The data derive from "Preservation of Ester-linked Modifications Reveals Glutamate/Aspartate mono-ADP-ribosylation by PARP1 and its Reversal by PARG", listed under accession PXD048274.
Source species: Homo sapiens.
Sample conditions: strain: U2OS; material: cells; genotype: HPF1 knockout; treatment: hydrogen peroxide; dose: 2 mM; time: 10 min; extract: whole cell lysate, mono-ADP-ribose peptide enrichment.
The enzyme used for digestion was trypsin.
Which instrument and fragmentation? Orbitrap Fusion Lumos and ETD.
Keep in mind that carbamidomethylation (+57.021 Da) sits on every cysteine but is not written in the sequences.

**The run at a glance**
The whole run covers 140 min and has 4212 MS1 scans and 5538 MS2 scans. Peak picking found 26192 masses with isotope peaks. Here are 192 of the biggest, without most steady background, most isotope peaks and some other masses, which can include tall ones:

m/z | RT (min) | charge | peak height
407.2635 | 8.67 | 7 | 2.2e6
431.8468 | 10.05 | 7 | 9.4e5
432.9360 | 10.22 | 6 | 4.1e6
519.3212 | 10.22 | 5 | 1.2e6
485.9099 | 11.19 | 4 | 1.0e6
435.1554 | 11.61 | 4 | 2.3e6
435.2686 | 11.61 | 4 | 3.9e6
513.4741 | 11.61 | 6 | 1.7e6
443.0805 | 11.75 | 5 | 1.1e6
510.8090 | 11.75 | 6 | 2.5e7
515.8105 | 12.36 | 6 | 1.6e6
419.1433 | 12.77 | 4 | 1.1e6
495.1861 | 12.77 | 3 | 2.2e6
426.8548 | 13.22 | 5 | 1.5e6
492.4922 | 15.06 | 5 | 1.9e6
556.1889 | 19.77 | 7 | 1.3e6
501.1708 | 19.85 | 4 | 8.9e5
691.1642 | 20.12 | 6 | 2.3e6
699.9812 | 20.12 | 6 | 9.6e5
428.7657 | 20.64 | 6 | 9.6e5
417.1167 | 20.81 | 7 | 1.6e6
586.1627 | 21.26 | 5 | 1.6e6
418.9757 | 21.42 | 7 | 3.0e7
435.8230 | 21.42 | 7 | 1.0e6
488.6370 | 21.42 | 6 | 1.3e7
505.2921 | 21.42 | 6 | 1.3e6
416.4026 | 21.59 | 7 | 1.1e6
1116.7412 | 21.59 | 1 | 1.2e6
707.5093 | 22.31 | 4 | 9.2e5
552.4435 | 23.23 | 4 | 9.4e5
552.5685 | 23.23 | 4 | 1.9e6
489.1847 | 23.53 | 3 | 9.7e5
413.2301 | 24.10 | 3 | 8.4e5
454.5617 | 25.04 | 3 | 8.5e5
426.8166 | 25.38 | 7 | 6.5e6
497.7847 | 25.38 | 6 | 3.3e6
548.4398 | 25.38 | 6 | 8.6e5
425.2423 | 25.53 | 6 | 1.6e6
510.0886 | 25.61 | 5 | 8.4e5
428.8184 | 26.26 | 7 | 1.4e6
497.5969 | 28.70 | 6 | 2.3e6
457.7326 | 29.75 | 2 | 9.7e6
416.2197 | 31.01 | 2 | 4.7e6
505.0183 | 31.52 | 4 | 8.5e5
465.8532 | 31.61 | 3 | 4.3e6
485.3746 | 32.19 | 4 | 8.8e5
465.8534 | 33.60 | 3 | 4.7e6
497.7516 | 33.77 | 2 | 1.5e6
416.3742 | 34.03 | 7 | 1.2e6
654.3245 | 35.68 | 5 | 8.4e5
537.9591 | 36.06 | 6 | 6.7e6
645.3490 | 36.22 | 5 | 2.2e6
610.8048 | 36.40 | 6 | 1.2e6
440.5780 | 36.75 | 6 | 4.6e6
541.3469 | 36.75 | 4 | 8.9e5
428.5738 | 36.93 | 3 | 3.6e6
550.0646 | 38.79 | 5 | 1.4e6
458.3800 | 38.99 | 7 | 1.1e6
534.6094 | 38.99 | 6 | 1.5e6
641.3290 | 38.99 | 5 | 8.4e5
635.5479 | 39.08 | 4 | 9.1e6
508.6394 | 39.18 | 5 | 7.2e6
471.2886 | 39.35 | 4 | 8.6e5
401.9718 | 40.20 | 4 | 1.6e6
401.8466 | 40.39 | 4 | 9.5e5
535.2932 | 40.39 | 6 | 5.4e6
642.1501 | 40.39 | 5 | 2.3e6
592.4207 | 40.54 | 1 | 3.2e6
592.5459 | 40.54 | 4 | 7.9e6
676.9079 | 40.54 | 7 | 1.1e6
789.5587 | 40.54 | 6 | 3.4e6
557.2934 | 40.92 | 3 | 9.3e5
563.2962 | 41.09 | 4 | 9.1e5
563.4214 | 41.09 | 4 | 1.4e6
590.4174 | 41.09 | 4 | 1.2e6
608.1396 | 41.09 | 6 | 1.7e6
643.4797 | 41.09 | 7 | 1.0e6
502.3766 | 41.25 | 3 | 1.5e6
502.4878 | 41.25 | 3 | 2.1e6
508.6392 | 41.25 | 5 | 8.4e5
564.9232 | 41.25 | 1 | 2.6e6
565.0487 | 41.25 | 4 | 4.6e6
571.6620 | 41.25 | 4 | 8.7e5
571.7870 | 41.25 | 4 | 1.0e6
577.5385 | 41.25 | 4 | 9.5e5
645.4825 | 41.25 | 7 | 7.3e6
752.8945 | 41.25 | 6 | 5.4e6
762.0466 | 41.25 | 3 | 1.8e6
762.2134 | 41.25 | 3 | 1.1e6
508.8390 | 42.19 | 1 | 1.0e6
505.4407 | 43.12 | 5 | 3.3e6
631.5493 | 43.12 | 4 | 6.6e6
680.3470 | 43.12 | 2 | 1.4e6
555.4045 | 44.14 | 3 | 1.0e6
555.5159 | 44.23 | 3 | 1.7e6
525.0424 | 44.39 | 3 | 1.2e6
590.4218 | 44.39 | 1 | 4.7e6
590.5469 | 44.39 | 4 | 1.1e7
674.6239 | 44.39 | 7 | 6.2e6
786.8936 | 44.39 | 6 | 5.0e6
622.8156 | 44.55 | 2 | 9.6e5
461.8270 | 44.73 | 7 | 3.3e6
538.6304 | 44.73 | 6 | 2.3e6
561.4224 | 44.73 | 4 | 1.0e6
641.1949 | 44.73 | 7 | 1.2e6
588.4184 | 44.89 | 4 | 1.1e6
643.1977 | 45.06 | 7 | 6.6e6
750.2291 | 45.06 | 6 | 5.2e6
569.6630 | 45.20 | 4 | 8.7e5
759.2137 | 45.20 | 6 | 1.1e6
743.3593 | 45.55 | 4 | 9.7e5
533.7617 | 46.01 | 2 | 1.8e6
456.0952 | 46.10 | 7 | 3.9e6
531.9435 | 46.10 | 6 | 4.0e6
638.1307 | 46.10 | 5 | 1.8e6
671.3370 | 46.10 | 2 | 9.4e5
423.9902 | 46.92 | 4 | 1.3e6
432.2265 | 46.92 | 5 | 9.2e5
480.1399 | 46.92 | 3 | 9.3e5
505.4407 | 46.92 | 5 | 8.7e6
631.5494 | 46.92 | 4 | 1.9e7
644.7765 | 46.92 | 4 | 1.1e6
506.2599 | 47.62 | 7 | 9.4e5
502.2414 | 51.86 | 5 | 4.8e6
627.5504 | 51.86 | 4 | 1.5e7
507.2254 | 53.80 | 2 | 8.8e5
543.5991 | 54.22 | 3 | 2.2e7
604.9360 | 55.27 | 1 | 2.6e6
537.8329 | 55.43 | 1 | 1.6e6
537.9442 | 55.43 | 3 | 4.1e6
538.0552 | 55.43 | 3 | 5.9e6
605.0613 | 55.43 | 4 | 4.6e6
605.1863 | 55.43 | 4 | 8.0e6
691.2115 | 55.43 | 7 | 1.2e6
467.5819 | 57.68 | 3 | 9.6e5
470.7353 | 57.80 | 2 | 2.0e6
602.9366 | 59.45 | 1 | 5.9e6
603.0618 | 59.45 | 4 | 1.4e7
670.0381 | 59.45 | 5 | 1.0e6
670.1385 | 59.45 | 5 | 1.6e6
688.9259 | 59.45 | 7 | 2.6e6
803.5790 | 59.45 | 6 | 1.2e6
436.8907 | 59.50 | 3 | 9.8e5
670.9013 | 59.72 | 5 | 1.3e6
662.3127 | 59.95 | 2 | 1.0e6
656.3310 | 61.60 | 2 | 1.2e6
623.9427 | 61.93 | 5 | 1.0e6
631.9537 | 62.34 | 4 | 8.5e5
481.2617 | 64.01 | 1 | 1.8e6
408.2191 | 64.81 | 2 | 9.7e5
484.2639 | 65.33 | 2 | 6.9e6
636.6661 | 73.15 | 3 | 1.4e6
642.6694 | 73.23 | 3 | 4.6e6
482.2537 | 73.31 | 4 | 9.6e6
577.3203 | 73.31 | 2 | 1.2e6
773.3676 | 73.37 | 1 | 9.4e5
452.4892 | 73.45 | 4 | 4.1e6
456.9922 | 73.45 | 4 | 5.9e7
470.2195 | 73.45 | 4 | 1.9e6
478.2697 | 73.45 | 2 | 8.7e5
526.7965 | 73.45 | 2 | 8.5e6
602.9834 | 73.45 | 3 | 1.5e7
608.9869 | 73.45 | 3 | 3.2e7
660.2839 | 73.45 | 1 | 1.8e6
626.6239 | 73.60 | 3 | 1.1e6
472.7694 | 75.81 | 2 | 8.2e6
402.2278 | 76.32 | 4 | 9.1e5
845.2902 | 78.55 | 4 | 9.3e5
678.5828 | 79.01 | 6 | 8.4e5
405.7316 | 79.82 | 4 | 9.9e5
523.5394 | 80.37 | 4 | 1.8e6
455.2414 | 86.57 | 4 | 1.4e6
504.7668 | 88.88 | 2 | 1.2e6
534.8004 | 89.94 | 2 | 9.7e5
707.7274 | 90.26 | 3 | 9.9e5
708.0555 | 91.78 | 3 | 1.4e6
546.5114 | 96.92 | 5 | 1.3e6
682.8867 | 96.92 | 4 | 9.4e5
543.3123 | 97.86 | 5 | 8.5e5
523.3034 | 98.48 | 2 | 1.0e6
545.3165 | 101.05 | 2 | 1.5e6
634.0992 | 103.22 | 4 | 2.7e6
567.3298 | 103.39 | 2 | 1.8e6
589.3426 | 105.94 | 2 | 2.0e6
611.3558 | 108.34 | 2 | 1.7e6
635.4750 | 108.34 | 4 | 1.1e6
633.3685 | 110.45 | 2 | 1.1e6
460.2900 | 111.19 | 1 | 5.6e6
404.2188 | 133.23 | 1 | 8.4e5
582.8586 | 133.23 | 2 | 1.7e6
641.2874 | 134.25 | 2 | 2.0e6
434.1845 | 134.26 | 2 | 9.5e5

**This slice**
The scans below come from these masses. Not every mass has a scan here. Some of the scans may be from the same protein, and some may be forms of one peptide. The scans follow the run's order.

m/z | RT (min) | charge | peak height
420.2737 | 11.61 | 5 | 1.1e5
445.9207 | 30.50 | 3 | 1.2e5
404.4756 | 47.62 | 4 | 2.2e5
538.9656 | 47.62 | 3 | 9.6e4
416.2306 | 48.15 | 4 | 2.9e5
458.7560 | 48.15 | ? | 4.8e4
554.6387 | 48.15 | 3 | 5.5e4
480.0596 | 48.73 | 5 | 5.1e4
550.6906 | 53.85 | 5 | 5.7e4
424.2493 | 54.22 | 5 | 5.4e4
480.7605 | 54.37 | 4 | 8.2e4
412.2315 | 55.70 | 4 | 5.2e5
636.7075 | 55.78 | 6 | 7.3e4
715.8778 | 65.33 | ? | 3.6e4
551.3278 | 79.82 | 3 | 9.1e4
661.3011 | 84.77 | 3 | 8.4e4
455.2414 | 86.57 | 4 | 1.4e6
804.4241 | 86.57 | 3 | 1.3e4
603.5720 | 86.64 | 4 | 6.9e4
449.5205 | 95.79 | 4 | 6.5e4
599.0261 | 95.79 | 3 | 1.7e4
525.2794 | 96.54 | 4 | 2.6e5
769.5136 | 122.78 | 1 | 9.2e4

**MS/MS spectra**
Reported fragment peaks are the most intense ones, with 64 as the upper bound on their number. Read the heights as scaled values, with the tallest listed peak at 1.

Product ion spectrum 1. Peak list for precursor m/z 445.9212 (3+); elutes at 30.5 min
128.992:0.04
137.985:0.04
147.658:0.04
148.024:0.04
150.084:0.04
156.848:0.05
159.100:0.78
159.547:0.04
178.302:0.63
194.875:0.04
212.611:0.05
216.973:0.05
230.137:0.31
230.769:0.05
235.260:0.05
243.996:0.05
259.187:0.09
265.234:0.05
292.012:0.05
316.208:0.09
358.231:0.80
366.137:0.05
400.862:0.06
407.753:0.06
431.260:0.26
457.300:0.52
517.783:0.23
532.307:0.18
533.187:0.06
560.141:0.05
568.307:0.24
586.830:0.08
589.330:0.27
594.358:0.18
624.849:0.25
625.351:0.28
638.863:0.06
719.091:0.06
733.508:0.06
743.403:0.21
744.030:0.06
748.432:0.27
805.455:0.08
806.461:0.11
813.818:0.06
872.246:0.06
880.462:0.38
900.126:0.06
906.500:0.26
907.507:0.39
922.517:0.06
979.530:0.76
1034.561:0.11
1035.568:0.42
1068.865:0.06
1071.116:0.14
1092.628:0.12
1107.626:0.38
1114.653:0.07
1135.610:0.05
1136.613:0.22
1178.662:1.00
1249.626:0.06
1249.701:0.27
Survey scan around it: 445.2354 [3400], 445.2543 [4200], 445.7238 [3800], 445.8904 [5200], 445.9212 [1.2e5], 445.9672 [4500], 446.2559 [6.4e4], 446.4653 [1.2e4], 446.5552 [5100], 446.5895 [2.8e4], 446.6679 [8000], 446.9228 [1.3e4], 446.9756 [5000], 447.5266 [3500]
Candidate: ALTQTGGPHVKAR - confident
From: Filamin-A (FLNA, P21333)
Ions assigned: 159.10 -> z1+, 230.14 -> z2+, 358.23 -> z3+, 431.26 -> c4+, 457.30 -> z4+, 517.78 -> z10++, 532.31 -> c5+, 568.31 -> z11++, 589.33 -> c6+, 594.36 -> z5+, 624.85 -> z12++, 625.35 -> z12++ iso1, 743.40 -> c8+, 748.43 -> z7+, 805.46 -> z8+, 806.46 -> z8+H+, 880.46 -> c9+, 906.50 -> z9+, 907.51 -> z9+H+, 922.52 -> y9+, 979.53 -> c10+, 1034.56 -> z10+, 1035.57 -> z10+H+, 1107.63 -> c11+, 1135.61 -> z11+, 1136.61 -> z11+H+, 1178.66 -> c12+, 1249.70 -> z12+H+

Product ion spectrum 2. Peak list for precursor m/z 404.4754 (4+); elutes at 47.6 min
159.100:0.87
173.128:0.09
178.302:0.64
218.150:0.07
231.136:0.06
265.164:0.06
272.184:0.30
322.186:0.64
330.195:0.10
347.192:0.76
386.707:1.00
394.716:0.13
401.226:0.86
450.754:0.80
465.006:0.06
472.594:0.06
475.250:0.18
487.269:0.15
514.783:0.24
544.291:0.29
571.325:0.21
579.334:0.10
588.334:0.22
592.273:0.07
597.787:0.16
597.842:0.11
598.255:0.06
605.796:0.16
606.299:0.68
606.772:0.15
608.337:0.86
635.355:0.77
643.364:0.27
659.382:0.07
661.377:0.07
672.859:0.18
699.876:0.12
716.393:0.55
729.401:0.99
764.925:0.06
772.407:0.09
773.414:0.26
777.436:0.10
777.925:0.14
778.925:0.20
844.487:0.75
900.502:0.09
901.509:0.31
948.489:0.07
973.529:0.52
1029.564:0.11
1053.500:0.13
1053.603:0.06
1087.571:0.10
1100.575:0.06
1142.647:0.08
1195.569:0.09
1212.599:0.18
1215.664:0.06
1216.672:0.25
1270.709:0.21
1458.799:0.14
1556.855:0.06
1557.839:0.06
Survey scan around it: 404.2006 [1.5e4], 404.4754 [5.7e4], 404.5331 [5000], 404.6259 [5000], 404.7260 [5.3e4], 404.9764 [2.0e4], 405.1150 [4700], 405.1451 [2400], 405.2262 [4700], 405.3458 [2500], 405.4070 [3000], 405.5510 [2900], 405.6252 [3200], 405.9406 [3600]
Candidate: SLEQLQKENKELR - confident
From: Nuclear mitotic apparatus protein 1 (NUMA1, Q14980)
Ions assigned: 159.10 -> z1+, 218.15 -> c2+, 265.16 -> z4++, 272.18 -> z2+, 322.19 -> z5++, 347.19 -> c3+, 386.71 -> z6++, 401.23 -> z3+, 450.75 -> z7++, 475.25 -> c4+, 487.27 -> c8++, 514.78 -> z8++, 544.29 -> c9++, 571.33 -> z9++, 588.33 -> c5+, 608.34 -> c10++, 635.36 -> z10++, 643.36 -> z5+, 659.38 -> y5+, 672.86 -> c11++, 699.88 -> z11++, 716.39 -> c6+, 729.40 -> c12++, 772.41 -> z6+, 773.41 -> z6+H+, 844.49 -> c7+, 900.50 -> z7+, 901.51 -> z7+H+, 973.53 -> c8+, 1029.56 -> z8+H+, 1087.57 -> c9+, 1142.65 -> z9+H+, 1215.66 -> c10+, 1270.71 -> z10+H+

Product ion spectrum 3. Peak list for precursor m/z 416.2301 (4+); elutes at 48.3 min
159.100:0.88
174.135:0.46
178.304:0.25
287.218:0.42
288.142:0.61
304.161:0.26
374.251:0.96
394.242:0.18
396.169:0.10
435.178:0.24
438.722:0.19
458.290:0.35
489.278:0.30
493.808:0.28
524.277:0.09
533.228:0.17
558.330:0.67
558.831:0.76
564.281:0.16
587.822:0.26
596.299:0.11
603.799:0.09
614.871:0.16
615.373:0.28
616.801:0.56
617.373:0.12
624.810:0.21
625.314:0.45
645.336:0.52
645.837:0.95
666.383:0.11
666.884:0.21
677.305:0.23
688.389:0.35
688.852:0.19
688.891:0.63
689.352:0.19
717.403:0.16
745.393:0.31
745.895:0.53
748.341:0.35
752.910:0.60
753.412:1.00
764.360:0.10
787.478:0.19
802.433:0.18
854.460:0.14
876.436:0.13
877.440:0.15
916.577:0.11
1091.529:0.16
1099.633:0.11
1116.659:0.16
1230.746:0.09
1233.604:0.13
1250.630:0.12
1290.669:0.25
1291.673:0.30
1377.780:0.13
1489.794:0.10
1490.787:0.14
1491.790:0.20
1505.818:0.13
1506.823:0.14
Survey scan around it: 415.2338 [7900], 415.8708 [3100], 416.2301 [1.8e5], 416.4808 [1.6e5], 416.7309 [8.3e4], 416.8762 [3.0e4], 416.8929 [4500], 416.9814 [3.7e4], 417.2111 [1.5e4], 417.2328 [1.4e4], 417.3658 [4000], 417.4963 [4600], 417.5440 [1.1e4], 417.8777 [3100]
Candidate: RLSDKGLKAELM(ox)ER - confident
From: Heterogeneous nuclear ribonucleoprotein U (HNRNPU, Q00839)
Ions assigned: 159.10 -> z1+, 174.14 -> c1+, 287.22 -> c2+, 288.14 -> z2+, 304.16 -> y2+, 374.25 -> c3+, 394.24 -> c7++, 435.18 -> z3+, 438.72 -> z7++, 458.29 -> c8++, 489.28 -> c4+, 493.81 -> c9++, 558.33 -> c10++, 558.83 -> c10++ iso1, 564.28 -> y4+, 587.82 -> z10++, 614.87 -> c11++, 617.37 -> c5+, 645.34 -> z11++, 677.31 -> z5+, 688.39 -> c12++, 688.85 -> z12++, 689.35 -> z12++ iso1, 745.39 -> z13++, 745.90 -> z13++ iso1, 748.34 -> z6+, 752.91 -> c13++, 753.41 -> c13++ iso1, 764.36 -> y6+, 787.48 -> c7+, 876.44 -> z7+, 877.44 -> z7+H+, 1290.67 -> z11+H+, 1291.67 -> z11+H+ iso1, 1490.79 -> z13+H+, 1491.79 -> z13+H+ iso1

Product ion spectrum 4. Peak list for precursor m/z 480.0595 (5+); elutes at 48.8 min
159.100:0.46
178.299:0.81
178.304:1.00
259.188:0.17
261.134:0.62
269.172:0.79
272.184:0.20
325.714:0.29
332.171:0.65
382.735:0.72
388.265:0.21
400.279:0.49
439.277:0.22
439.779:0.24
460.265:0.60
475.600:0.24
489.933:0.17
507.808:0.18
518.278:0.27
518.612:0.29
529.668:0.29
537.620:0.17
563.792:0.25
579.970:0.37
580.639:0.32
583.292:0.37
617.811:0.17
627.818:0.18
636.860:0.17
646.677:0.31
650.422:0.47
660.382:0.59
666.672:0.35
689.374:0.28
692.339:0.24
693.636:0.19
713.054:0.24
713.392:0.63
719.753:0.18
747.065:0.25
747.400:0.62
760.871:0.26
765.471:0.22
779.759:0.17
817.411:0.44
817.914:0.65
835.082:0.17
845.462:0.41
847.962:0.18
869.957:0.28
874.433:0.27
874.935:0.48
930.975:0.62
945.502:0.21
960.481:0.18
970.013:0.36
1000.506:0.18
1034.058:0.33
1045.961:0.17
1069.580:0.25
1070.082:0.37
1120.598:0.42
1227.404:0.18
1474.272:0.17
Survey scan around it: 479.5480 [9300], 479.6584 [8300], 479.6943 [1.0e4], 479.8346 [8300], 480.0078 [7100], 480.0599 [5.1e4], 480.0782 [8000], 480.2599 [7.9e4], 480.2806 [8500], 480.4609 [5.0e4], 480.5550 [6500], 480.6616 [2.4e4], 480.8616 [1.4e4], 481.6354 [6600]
Candidate: WGAKTVQGSGHQEHINIHKLR - confident
From: Src substrate cortactin (CTTN, Q14247)
Ions assigned: 159.10 -> z1+, 261.13 -> c2+, 269.17 -> z4++, 272.18 -> z2+, 325.71 -> z5++, 332.17 -> c3+, 382.74 -> z6++, 400.28 -> z3+, 439.28 -> z7++, 439.78 -> z7++ iso1, 460.27 -> c4+, 507.81 -> z8++, 518.28 -> z13+++, 518.61 -> z13+++ iso1, 563.79 -> c11++, 579.97 -> z15+++, 583.29 -> c16+++, 627.82 -> c12++, 646.68 -> z17+++, 650.42 -> z5+, 660.38 -> c6+, 666.67 -> c18+++, 689.37 -> z18+++, 692.34 -> c13++, 713.05 -> z19+++, 747.07 -> c20+++, 747.40 -> c20+++ iso1, 760.87 -> c14++, 765.47 -> z6+H+, 817.41 -> c15++, 817.91 -> c15++ iso1, 845.46 -> c8+, 874.43 -> c16++, 874.94 -> c16++ iso1, 930.98 -> c17++

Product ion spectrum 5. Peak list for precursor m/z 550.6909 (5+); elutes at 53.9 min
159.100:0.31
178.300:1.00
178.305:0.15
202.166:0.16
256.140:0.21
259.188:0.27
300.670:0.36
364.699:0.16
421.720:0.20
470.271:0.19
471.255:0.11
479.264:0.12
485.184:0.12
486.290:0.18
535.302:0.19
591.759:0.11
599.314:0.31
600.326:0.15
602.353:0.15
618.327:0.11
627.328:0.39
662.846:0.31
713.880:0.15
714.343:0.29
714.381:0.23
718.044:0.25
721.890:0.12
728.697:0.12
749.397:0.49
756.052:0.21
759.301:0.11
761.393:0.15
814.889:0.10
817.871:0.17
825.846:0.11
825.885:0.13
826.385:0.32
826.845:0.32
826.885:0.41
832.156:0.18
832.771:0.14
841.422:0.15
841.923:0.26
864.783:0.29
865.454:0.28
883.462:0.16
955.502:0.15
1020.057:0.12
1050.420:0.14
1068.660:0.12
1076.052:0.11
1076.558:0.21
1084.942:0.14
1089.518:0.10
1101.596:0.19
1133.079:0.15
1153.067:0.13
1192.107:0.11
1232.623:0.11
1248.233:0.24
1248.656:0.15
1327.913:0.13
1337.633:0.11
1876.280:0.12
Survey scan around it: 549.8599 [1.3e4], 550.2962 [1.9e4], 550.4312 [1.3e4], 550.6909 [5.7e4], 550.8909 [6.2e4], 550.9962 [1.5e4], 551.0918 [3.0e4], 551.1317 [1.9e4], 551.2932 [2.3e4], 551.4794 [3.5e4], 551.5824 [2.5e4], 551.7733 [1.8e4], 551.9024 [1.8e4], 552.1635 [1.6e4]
Candidate: THLTEDTPKVNADIEKVNQNQAKR - confident
From: Sterol-4-alpha-carboxylate 3-dehydrogenase, decarboxylating (NSDHL, Q15738)
Ions assigned: 159.10 -> z1+, 256.14 -> c2+, 300.67 -> z5++, 364.70 -> z6++, 421.72 -> z7++, 470.27 -> c4+, 471.26 -> z8++, 486.29 -> z4+, 535.30 -> z9++, 599.31 -> c5+, 627.33 -> c11++, 662.85 -> c12++, 713.88 -> z12++, 714.34 -> c6+, 714.38 -> z12++ iso1, 718.04 -> z19+++, 749.40 -> z13++, 841.42 -> c15++, 841.92 -> c15++ iso1, 864.78 -> c23+++, 1076.05 -> c19++, 1076.56 -> z19++, 1133.08 -> c20++, 1232.62 -> c22++

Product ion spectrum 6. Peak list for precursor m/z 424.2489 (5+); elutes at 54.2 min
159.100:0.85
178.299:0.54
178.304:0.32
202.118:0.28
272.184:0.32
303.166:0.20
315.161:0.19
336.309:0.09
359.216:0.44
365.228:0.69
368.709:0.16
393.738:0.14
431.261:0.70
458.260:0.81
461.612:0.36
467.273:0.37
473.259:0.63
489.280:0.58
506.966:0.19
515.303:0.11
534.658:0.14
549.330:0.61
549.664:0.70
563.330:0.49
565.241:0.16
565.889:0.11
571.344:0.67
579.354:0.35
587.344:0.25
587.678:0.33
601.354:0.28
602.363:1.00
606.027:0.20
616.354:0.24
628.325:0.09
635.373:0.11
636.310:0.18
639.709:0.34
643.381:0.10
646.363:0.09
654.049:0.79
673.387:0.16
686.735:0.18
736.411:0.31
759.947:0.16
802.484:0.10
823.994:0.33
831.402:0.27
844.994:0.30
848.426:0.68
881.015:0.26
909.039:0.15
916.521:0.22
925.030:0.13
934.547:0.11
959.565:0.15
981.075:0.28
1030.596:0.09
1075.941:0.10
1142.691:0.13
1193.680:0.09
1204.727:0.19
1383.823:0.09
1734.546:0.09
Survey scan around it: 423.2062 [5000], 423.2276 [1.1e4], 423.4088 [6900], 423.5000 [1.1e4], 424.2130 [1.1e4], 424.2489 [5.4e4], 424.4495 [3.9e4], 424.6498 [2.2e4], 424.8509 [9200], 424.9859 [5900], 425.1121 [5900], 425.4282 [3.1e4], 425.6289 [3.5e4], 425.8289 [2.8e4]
Candidate: SPTKAPHLQLIEGKKNSLR - confident
From: Band 4.1-like protein 2 (EPB41L2, O43491)
Ions assigned: 159.10 -> z1+, 202.12 -> c2+, 272.18 -> z2+, 303.17 -> c3+, 359.22 -> z3+, 365.23 -> z6++, 368.71 -> c7++, 393.74 -> z7++, 431.26 -> c4+, 458.26 -> z8++, 461.61 -> z12+++, 473.26 -> z4+, 489.28 -> c9++, 549.33 -> c15+++, 549.66 -> c15+++ iso1, 563.33 -> z15+++, 571.34 -> z10++, 587.34 -> c16+++, 587.68 -> c16+++ iso1, 601.35 -> z5+, 602.36 -> c11++, 606.03 -> z16+++, 616.35 -> c17+++, 635.37 -> z11++, 639.71 -> z17+++, 654.05 -> c18+++, 736.41 -> c7+, 802.48 -> y7+, 916.52 -> z8+H+, 1142.69 -> z10+H+, 1383.82 -> z12+H+

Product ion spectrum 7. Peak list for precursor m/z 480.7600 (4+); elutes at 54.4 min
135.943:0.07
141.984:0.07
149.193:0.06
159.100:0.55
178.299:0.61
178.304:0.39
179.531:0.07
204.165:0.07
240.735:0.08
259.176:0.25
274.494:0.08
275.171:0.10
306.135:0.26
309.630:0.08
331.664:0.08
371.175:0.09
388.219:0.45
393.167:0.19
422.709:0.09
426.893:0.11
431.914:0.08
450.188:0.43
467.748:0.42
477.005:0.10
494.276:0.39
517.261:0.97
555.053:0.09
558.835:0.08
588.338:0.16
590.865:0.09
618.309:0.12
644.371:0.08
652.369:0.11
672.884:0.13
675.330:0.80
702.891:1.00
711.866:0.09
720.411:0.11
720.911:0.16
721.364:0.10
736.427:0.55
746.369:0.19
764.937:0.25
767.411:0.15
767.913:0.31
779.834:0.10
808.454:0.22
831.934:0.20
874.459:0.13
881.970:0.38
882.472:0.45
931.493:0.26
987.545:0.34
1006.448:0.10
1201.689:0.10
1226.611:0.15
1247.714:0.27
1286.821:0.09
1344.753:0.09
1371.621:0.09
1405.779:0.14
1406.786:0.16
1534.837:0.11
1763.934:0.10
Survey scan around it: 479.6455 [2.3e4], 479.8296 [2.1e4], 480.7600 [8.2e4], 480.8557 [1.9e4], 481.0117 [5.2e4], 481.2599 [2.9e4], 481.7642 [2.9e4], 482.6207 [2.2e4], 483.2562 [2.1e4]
Candidate: LQEETGAKISVLGKGSM(ox)R - confident
From: KH domain-containing, RNA-binding, signal transduction-associated protein 1 (KHDRBS1, Q07666)
Ions assigned: 159.10 -> z1+, 259.18 -> c2+, 306.14 -> z2+, 388.22 -> c3+, 393.17 -> z3+, 450.19 -> z4+, 467.75 -> z9++, 494.28 -> c9++, 517.26 -> c4+, 588.34 -> z11++, 618.31 -> c5+, 652.37 -> z13++, 675.33 -> c6+, 702.89 -> z14++, 736.43 -> c14++, 746.37 -> c7+, 764.94 -> c15++, 767.41 -> z15++, 808.45 -> c16++, 831.93 -> z16++, 874.46 -> c8+, 881.97 -> c17++, 882.47 -> c17++ iso1, 987.55 -> c9+, 1247.71 -> z12+H+, 1405.78 -> z14+H+, 1406.79 -> z14+H+ iso1

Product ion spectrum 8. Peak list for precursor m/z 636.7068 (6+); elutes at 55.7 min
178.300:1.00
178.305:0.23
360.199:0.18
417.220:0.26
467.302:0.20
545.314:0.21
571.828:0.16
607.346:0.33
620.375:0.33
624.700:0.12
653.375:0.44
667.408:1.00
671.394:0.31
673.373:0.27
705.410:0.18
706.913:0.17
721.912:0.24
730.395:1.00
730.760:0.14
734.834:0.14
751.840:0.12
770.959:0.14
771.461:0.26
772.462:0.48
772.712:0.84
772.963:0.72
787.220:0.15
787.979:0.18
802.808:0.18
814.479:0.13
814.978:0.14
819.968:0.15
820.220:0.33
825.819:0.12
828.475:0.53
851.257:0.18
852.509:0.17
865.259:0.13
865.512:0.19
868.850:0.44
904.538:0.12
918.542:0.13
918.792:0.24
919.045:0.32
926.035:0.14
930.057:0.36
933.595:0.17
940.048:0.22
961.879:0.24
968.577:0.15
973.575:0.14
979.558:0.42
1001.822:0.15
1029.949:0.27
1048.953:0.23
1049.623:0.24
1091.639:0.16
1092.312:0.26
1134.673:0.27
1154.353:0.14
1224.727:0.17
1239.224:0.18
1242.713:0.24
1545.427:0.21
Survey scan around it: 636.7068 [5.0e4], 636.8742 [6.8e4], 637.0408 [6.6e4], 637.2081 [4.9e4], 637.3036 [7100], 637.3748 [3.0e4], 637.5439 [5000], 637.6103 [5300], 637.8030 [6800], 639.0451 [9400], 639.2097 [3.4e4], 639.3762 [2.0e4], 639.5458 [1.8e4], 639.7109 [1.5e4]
Candidate: unassigned

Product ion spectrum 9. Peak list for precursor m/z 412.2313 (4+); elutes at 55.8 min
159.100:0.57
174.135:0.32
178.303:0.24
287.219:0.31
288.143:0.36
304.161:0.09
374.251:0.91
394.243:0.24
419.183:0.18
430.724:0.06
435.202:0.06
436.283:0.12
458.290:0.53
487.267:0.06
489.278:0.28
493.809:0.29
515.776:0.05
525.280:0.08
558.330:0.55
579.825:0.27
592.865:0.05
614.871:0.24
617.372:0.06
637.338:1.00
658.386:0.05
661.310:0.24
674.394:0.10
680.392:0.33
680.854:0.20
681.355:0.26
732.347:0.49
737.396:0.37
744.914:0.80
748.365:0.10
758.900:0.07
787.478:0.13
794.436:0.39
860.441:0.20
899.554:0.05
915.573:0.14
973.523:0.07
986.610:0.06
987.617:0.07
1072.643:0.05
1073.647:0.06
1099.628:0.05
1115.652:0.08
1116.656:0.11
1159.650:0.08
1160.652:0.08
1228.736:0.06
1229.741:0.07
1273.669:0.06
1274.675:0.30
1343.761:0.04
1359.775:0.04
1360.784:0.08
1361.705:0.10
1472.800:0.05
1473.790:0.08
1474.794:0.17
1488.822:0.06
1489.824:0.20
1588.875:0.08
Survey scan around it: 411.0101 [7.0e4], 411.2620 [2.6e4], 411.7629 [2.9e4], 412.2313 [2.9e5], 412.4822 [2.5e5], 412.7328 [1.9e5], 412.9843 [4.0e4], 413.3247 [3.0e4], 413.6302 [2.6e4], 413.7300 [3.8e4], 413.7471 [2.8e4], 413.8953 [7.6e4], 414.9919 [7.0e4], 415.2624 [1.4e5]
Compared with scan 3, the neutral mass is about 16.00 Da lighter. Shared peaks include that scan's c7+, c7++, c8++, c9++, c10++, c11++, z1+ and z2+. Shifted by that mass, divided by the ion's charge: that scan's c12++ to 680.39, c13++ to 744.91, z3+ to 419.18, z5+ to 661.31, z6+ to 732.35.
Candidate: RLSDKGLKAELMER - confident
From: Heterogeneous nuclear ribonucleoprotein U (HNRNPU, Q00839)
Ions assigned: 159.10 -> z1+, 174.14 -> c1+, 287.22 -> c2+, 288.14 -> z2+, 304.16 -> y2+, 374.25 -> c3+, 394.24 -> c7++, 419.18 -> z3+, 430.72 -> z7++, 435.20 -> y3+, 458.29 -> c8++, 487.27 -> z8++, 489.28 -> c4+, 493.81 -> c9++, 515.78 -> z9++, 558.33 -> c10++, 579.83 -> z10++, 614.87 -> c11++, 617.37 -> c5+, 637.34 -> z11++, 661.31 -> z5+, 674.39 -> c6+, 680.39 -> c12++, 680.85 -> z12++, 681.36 -> z12++ iso1, 732.35 -> z6+, 737.40 -> z13++, 744.91 -> c13++, 748.37 -> y6+, 787.48 -> c7+, 860.44 -> z7+, 915.57 -> c8+, 973.52 -> z8+, 986.61 -> c9+, 987.62 -> c9+ iso1, 1115.65 -> c10+, 1159.65 -> z10+H+, 1160.65 -> z10+H+ iso1, 1228.74 -> c11+, 1229.74 -> c11+ iso1, 1273.67 -> z11+, 1274.68 -> z11+H+, 1359.78 -> c12+, 1361.71 -> z12+H+, 1473.79 -> z13+, 1474.79 -> z13+H+, 1488.82 -> c13+

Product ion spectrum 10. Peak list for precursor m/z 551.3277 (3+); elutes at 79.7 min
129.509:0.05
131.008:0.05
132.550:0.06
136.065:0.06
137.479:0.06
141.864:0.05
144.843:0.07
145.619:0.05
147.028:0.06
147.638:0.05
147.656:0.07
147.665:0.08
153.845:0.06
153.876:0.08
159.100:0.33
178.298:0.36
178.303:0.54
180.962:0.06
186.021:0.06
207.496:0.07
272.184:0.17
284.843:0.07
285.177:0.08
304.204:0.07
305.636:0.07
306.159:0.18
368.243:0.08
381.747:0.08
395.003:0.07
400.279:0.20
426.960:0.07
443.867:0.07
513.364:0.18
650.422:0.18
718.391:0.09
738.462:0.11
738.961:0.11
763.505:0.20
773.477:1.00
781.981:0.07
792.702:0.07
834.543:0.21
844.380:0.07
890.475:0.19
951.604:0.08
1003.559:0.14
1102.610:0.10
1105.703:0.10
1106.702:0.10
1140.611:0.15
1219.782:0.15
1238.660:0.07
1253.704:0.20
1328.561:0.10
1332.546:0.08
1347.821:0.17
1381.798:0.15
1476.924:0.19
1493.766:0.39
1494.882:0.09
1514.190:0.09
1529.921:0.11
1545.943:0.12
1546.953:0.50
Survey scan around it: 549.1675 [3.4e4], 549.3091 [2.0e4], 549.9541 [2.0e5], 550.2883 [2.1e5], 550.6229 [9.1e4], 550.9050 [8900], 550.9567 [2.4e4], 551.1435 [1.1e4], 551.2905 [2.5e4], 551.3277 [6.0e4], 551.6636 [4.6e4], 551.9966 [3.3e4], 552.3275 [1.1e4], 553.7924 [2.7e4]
Candidate: CKELGITALHIKLR - confident
From: Small ribosomal subunit protein uS11 (RPS14, P62263)
Ions assigned: 159.10 -> z1+, 272.18 -> z2+, 306.16 -> c2+, 400.28 -> z3+, 513.36 -> z4+, 650.42 -> z5+, 718.39 -> c6+, 738.46 -> z13++, 738.96 -> z13++ iso1, 763.51 -> z6+, 834.54 -> z7+, 890.48 -> c8+, 951.60 -> y8+, 1003.56 -> c9+, 1105.70 -> z10+, 1106.70 -> z10+H+, 1140.61 -> c10+, 1219.78 -> z11+H+, 1253.70 -> c11+, 1347.82 -> z12+, 1381.80 -> c12+, 1476.92 -> z13+H+, 1494.88 -> c13+

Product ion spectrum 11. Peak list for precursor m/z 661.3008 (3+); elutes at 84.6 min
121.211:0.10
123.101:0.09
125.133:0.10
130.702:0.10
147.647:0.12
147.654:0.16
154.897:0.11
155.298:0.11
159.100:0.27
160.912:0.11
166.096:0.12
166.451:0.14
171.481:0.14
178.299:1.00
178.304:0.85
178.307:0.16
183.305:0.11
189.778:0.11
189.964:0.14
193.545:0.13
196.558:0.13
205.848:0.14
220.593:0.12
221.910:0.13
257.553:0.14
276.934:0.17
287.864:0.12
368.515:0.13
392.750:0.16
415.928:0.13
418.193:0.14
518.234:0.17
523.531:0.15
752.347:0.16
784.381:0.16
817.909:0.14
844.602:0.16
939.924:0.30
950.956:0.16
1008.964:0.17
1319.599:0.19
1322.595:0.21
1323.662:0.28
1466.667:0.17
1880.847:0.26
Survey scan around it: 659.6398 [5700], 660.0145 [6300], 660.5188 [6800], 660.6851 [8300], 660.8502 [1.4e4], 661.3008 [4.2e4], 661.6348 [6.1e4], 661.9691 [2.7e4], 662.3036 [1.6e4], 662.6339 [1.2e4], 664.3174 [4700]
Candidate: unassigned

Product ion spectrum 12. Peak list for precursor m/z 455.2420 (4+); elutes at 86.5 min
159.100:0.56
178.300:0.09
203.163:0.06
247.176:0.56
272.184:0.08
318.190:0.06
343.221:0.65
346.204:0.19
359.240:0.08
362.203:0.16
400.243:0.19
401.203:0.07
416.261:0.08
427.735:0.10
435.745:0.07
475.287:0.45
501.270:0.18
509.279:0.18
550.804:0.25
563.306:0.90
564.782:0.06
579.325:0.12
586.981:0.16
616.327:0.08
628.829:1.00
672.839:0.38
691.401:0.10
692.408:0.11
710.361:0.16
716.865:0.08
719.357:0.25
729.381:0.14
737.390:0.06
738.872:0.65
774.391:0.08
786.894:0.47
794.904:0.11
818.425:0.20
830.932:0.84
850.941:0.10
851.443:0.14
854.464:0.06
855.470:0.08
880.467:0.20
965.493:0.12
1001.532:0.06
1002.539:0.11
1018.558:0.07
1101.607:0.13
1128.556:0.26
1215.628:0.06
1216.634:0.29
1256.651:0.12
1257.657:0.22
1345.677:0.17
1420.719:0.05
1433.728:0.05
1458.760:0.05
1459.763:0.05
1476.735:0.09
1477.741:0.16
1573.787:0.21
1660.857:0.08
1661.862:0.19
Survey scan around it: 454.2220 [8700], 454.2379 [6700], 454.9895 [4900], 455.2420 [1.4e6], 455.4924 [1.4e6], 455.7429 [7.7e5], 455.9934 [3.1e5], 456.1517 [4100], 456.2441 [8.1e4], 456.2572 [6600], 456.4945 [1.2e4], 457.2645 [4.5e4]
Candidate: TKDIEDVFYKYGAIR - confident
From: Serine/arginine-rich splicing factor 1 (SRSF1, Q07955)
Ions assigned: 159.10 -> z1+, 247.18 -> c2+, 272.18 -> z2+, 343.22 -> z3+, 346.20 -> z6++, 359.24 -> y3+, 362.20 -> c3+, 400.24 -> z4+, 416.26 -> y4+, 427.74 -> z7++, 475.29 -> c4+, 501.27 -> z8++, 550.80 -> z9++, 563.31 -> z5+, 564.78 -> c9++, 579.33 -> y5+, 628.83 -> c10++, 672.84 -> z11++, 691.40 -> z6+, 692.41 -> z6+H+, 710.36 -> c11++, 719.36 -> c6+, 729.38 -> z12++, 738.87 -> c12++, 774.39 -> c13++, 786.89 -> z13++, 818.43 -> c7+, 830.93 -> c14++, 850.94 -> z14++, 851.44 -> z14++ iso1, 854.46 -> z7+, 855.47 -> z7+H+, 965.49 -> c8+, 1001.53 -> z8+, 1002.54 -> z8+H+, 1101.61 -> z9+H+, 1128.56 -> c9+, 1215.63 -> z10+, 1216.63 -> z10+H+, 1256.65 -> c10+, 1345.68 -> z11+H+, 1458.76 -> z12+H+, 1459.76 -> z12+H+ iso1, 1476.74 -> c12+, 1477.74 -> c12+ iso1, 1573.79 -> z13+H+, 1660.86 -> c14+

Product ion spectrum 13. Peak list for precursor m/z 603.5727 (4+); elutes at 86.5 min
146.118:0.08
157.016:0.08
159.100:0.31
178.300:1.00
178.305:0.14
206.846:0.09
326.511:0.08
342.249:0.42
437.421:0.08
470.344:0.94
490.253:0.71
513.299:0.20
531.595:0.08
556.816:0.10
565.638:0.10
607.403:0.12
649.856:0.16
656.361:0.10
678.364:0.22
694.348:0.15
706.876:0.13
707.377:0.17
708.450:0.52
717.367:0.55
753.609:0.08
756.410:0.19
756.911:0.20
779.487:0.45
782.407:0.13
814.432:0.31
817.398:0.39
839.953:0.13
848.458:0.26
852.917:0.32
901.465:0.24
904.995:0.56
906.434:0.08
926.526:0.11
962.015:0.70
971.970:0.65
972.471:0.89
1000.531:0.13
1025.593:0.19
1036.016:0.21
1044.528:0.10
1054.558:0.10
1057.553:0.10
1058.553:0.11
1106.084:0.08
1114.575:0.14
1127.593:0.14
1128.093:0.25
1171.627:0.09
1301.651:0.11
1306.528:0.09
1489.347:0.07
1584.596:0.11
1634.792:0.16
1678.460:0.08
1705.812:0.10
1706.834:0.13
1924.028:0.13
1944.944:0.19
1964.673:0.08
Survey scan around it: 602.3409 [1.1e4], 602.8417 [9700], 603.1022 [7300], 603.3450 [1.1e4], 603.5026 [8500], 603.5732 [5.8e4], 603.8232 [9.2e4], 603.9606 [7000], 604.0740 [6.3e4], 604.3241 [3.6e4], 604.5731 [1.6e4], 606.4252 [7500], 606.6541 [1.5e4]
Candidate: KPVKHTAM(ox)VSWGGVSIPNSPFR - confident
From: Filamin-A (FLNA, P21333)
Ions assigned: 159.10 -> z1+, 342.25 -> c3+, 470.34 -> c4+, 490.25 -> z4+, 513.30 -> c9++, 556.82 -> c10++, 607.40 -> c5+, 649.86 -> c11++, 678.36 -> c12++, 694.35 -> z13++, 706.88 -> c13++, 707.38 -> c13++ iso1, 708.45 -> c6+, 717.37 -> y6+, 756.41 -> c14++, 756.91 -> c14++ iso1, 779.49 -> c7+, 814.43 -> z7+, 817.40 -> z15++, 852.92 -> z16++, 901.47 -> z8+, 905.00 -> c17++, 926.53 -> c8+, 962.02 -> c18++, 971.97 -> z18++, 972.47 -> z18++ iso1, 1000.53 -> z9+, 1025.59 -> c9+, 1036.02 -> z19++, 1057.55 -> z10+, 1058.55 -> z10+ iso1, 1114.58 -> z11+, 1127.59 -> c21++, 1128.09 -> c21++ iso1, 1634.79 -> z15+H+

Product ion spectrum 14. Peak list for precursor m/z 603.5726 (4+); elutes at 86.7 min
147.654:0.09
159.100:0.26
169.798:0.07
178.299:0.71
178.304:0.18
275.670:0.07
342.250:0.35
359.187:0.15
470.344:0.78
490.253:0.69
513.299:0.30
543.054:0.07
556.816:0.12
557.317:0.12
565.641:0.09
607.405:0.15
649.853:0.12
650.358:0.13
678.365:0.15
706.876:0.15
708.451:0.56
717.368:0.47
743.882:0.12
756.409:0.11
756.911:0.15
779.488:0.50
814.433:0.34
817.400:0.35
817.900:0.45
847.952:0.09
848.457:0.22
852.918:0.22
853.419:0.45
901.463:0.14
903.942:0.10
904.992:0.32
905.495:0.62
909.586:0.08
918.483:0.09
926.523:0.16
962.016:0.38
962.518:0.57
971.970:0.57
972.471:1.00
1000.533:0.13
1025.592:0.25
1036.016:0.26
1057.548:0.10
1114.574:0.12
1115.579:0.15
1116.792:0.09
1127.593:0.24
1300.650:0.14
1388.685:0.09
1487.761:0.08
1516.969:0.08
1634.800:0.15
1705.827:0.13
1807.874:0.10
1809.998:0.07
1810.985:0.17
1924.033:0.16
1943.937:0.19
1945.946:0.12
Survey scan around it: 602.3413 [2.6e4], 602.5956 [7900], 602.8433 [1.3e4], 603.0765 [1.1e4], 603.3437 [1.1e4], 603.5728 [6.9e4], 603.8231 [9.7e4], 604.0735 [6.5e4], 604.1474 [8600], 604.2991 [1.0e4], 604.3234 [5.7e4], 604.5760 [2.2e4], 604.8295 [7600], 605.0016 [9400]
The same precursor as scan 13 and at about the same time. Recurring here: scan 13's z8+, z9+, z10+, z11+, z15++, z16++, z18++ and z19++.
Candidate: KPVKHTAM(ox)VSWGGVSIPNSPFR - confident
From: Filamin-A (FLNA, P21333)
Ions assigned: 159.10 -> z1+, 342.25 -> c3+, 470.34 -> c4+, 490.25 -> z4+, 513.30 -> c9++, 556.82 -> c10++, 557.32 -> c10++ iso1, 607.41 -> c5+, 649.85 -> c11++, 650.36 -> c11++ iso1, 678.37 -> c12++, 706.88 -> c13++, 708.45 -> c6+, 717.37 -> y6+, 743.88 -> z14++, 756.41 -> c14++, 756.91 -> c14++ iso1, 779.49 -> c7+, 814.43 -> z7+, 817.40 -> z15++, 817.90 -> z15++ iso1, 852.92 -> z16++, 901.46 -> z8+, 904.99 -> c17++, 905.50 -> c17++ iso1, 926.52 -> c8+, 962.02 -> c18++, 962.52 -> c18++ iso1, 971.97 -> z18++, 972.47 -> z18++ iso1, 1000.53 -> z9+, 1025.59 -> c9+, 1036.02 -> z19++, 1057.55 -> z10+, 1114.57 -> z11+, 1115.58 -> z11+H+, 1127.59 -> c21++, 1300.65 -> z12+, 1487.76 -> z14+H+, 1634.80 -> z15+H+, 1705.83 -> z16+H+, 1943.94 -> z18+H+

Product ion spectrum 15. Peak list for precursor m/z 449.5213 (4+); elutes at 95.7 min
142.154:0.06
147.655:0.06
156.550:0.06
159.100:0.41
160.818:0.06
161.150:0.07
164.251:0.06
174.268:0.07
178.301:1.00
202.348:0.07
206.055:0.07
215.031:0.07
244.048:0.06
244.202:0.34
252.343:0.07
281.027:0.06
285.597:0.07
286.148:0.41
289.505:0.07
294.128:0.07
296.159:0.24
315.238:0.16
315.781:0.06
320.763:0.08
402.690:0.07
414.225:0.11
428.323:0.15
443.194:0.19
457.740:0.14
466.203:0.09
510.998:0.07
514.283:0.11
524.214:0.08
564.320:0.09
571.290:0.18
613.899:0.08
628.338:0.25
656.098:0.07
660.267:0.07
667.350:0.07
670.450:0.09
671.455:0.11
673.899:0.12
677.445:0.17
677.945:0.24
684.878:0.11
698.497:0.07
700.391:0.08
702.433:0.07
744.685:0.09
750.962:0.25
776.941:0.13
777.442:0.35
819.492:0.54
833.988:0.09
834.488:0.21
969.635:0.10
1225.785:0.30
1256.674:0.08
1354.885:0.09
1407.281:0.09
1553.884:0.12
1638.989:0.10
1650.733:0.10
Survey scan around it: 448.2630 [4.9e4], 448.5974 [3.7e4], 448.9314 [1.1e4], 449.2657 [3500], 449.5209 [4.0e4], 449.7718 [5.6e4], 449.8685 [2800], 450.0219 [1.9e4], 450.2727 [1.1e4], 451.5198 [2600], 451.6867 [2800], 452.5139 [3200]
Candidate: LIALLEVLSQKKM(ox)HR - confident
From: Filamin-A (FLNA, P21333)
Ions assigned: 159.10 -> z1+, 244.20 -> c2+, 286.15 -> z4++, 296.16 -> z2+, 315.24 -> c3+, 414.23 -> z6++, 428.32 -> c4+, 443.19 -> z3+, 457.74 -> z7++, 514.28 -> z8++, 571.29 -> z4+, 628.34 -> z10++, 670.45 -> c6+, 677.45 -> c12++, 677.95 -> c12++ iso1, 684.88 -> z11++, 700.39 -> z5+H+, 750.96 -> c13++, 776.94 -> z13++, 819.49 -> c14++, 969.64 -> c9+, 1225.79 -> c11+, 1256.67 -> z10+H+, 1553.88 -> z13+H+

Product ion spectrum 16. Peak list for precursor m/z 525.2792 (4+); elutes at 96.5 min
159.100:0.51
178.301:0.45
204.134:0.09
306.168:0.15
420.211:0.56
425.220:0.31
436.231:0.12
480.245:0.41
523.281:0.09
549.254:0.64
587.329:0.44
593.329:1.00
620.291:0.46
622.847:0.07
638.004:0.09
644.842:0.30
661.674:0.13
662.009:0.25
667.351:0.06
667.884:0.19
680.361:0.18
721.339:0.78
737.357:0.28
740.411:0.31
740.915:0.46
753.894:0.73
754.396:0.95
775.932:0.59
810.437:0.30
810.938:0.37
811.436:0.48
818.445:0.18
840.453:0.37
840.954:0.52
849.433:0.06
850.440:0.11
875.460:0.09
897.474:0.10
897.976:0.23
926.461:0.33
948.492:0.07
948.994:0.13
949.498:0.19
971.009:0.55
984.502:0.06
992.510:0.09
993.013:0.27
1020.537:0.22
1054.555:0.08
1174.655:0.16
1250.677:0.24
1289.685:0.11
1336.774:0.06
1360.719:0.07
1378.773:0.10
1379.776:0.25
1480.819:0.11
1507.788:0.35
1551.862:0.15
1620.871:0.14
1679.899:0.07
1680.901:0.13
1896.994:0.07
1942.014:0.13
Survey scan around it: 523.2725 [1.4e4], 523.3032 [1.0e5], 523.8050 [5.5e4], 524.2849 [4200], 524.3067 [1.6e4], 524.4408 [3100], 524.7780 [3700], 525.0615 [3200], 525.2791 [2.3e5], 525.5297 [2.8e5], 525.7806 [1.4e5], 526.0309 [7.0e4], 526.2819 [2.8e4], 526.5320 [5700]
Candidate: VSFELFADKVPKTAENFR - confident
From: Peptidyl-prolyl cis-trans isomerase A (PPIA, P62937)
Ions assigned: 159.10 -> z1+, 204.13 -> c2+, 306.17 -> z2+, 420.21 -> z3+, 425.22 -> z7++, 436.23 -> y3+, 480.25 -> c4+, 523.28 -> z9++, 549.25 -> z4+, 587.33 -> z10++, 593.33 -> c5+, 620.29 -> z5+, 644.84 -> z11++, 661.67 -> z17+++, 662.01 -> z17+++ iso1, 680.36 -> z12++, 721.34 -> z6+, 737.36 -> y6+, 753.89 -> z13++, 754.40 -> z13++ iso1, 775.93 -> c14++, 810.44 -> z14++, 810.94 -> z14++ iso1, 811.44 -> c7+, 840.45 -> c15++, 840.95 -> c15++ iso1, 849.43 -> z7+, 850.44 -> z7+H+, 897.47 -> c16++, 926.46 -> c8+, 948.49 -> z16++, 948.99 -> z16++ iso1, 949.50 -> z16++ iso2, 971.01 -> c17++, 1054.56 -> c9+, 1174.66 -> z10+H+, 1250.68 -> c11+, 1289.69 -> z11+H+, 1360.72 -> z12+H+, 1378.77 -> c12+, 1507.79 -> z13+H+, 1620.87 -> z14+H+, 1679.90 -> c15+, 1680.90 -> c15+ iso1, 1896.99 -> z16+H+

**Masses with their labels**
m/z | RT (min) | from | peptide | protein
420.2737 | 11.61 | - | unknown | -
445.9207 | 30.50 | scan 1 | ALTQTGGPHVKAR | FLNA
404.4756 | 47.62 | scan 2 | SLEQLQKENKELR | NUMA1
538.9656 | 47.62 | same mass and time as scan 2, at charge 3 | SLEQLQKENKELR | NUMA1
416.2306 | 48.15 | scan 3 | RLSDKGLKAELM(ox)ER | HNRNPU
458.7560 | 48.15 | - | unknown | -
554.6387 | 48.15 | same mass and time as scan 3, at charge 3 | RLSDKGLKAELM(ox)ER | HNRNPU
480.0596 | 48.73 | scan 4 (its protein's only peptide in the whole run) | WGAKTVQGSGHQEHINIHKLR | CTTN (rests on one peptide)
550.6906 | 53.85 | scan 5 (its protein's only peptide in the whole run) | THLTEDTPKVNADIEKVNQNQAKR | NSDHL (rests on one peptide)
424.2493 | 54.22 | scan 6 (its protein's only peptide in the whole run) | SPTKAPHLQLIEGKKNSLR | EPB41L2 (rests on one peptide)
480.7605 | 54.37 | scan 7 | LQEETGAKISVLGKGSM(ox)R | KHDRBS1
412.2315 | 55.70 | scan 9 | RLSDKGLKAELMER | HNRNPU
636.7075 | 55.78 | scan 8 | unknown | -
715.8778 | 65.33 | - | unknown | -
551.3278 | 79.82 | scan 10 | CKELGITALHIKLR | RPS14
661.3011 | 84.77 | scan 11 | unknown | -
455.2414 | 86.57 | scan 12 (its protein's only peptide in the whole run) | TKDIEDVFYKYGAIR | SRSF1 (rests on one peptide)
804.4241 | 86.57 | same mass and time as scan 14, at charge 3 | KPVKHTAM(ox)VSWGGVSIPNSPFR | FLNA
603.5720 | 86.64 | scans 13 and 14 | KPVKHTAM(ox)VSWGGVSIPNSPFR | FLNA
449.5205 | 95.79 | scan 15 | LIALLEVLSQKKM(ox)HR | FLNA
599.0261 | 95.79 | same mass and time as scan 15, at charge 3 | LIALLEVLSQKKM(ox)HR | FLNA
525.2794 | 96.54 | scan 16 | VSFELFADKVPKTAENFR | PPIA
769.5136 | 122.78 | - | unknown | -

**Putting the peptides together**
- Scans 1, 13, 14 and 15: 3 peptides of Filamin-A (FLNA, P21333). These scans cover residues 77-91, 739-760 and 1284-1296 of its 2647 residues.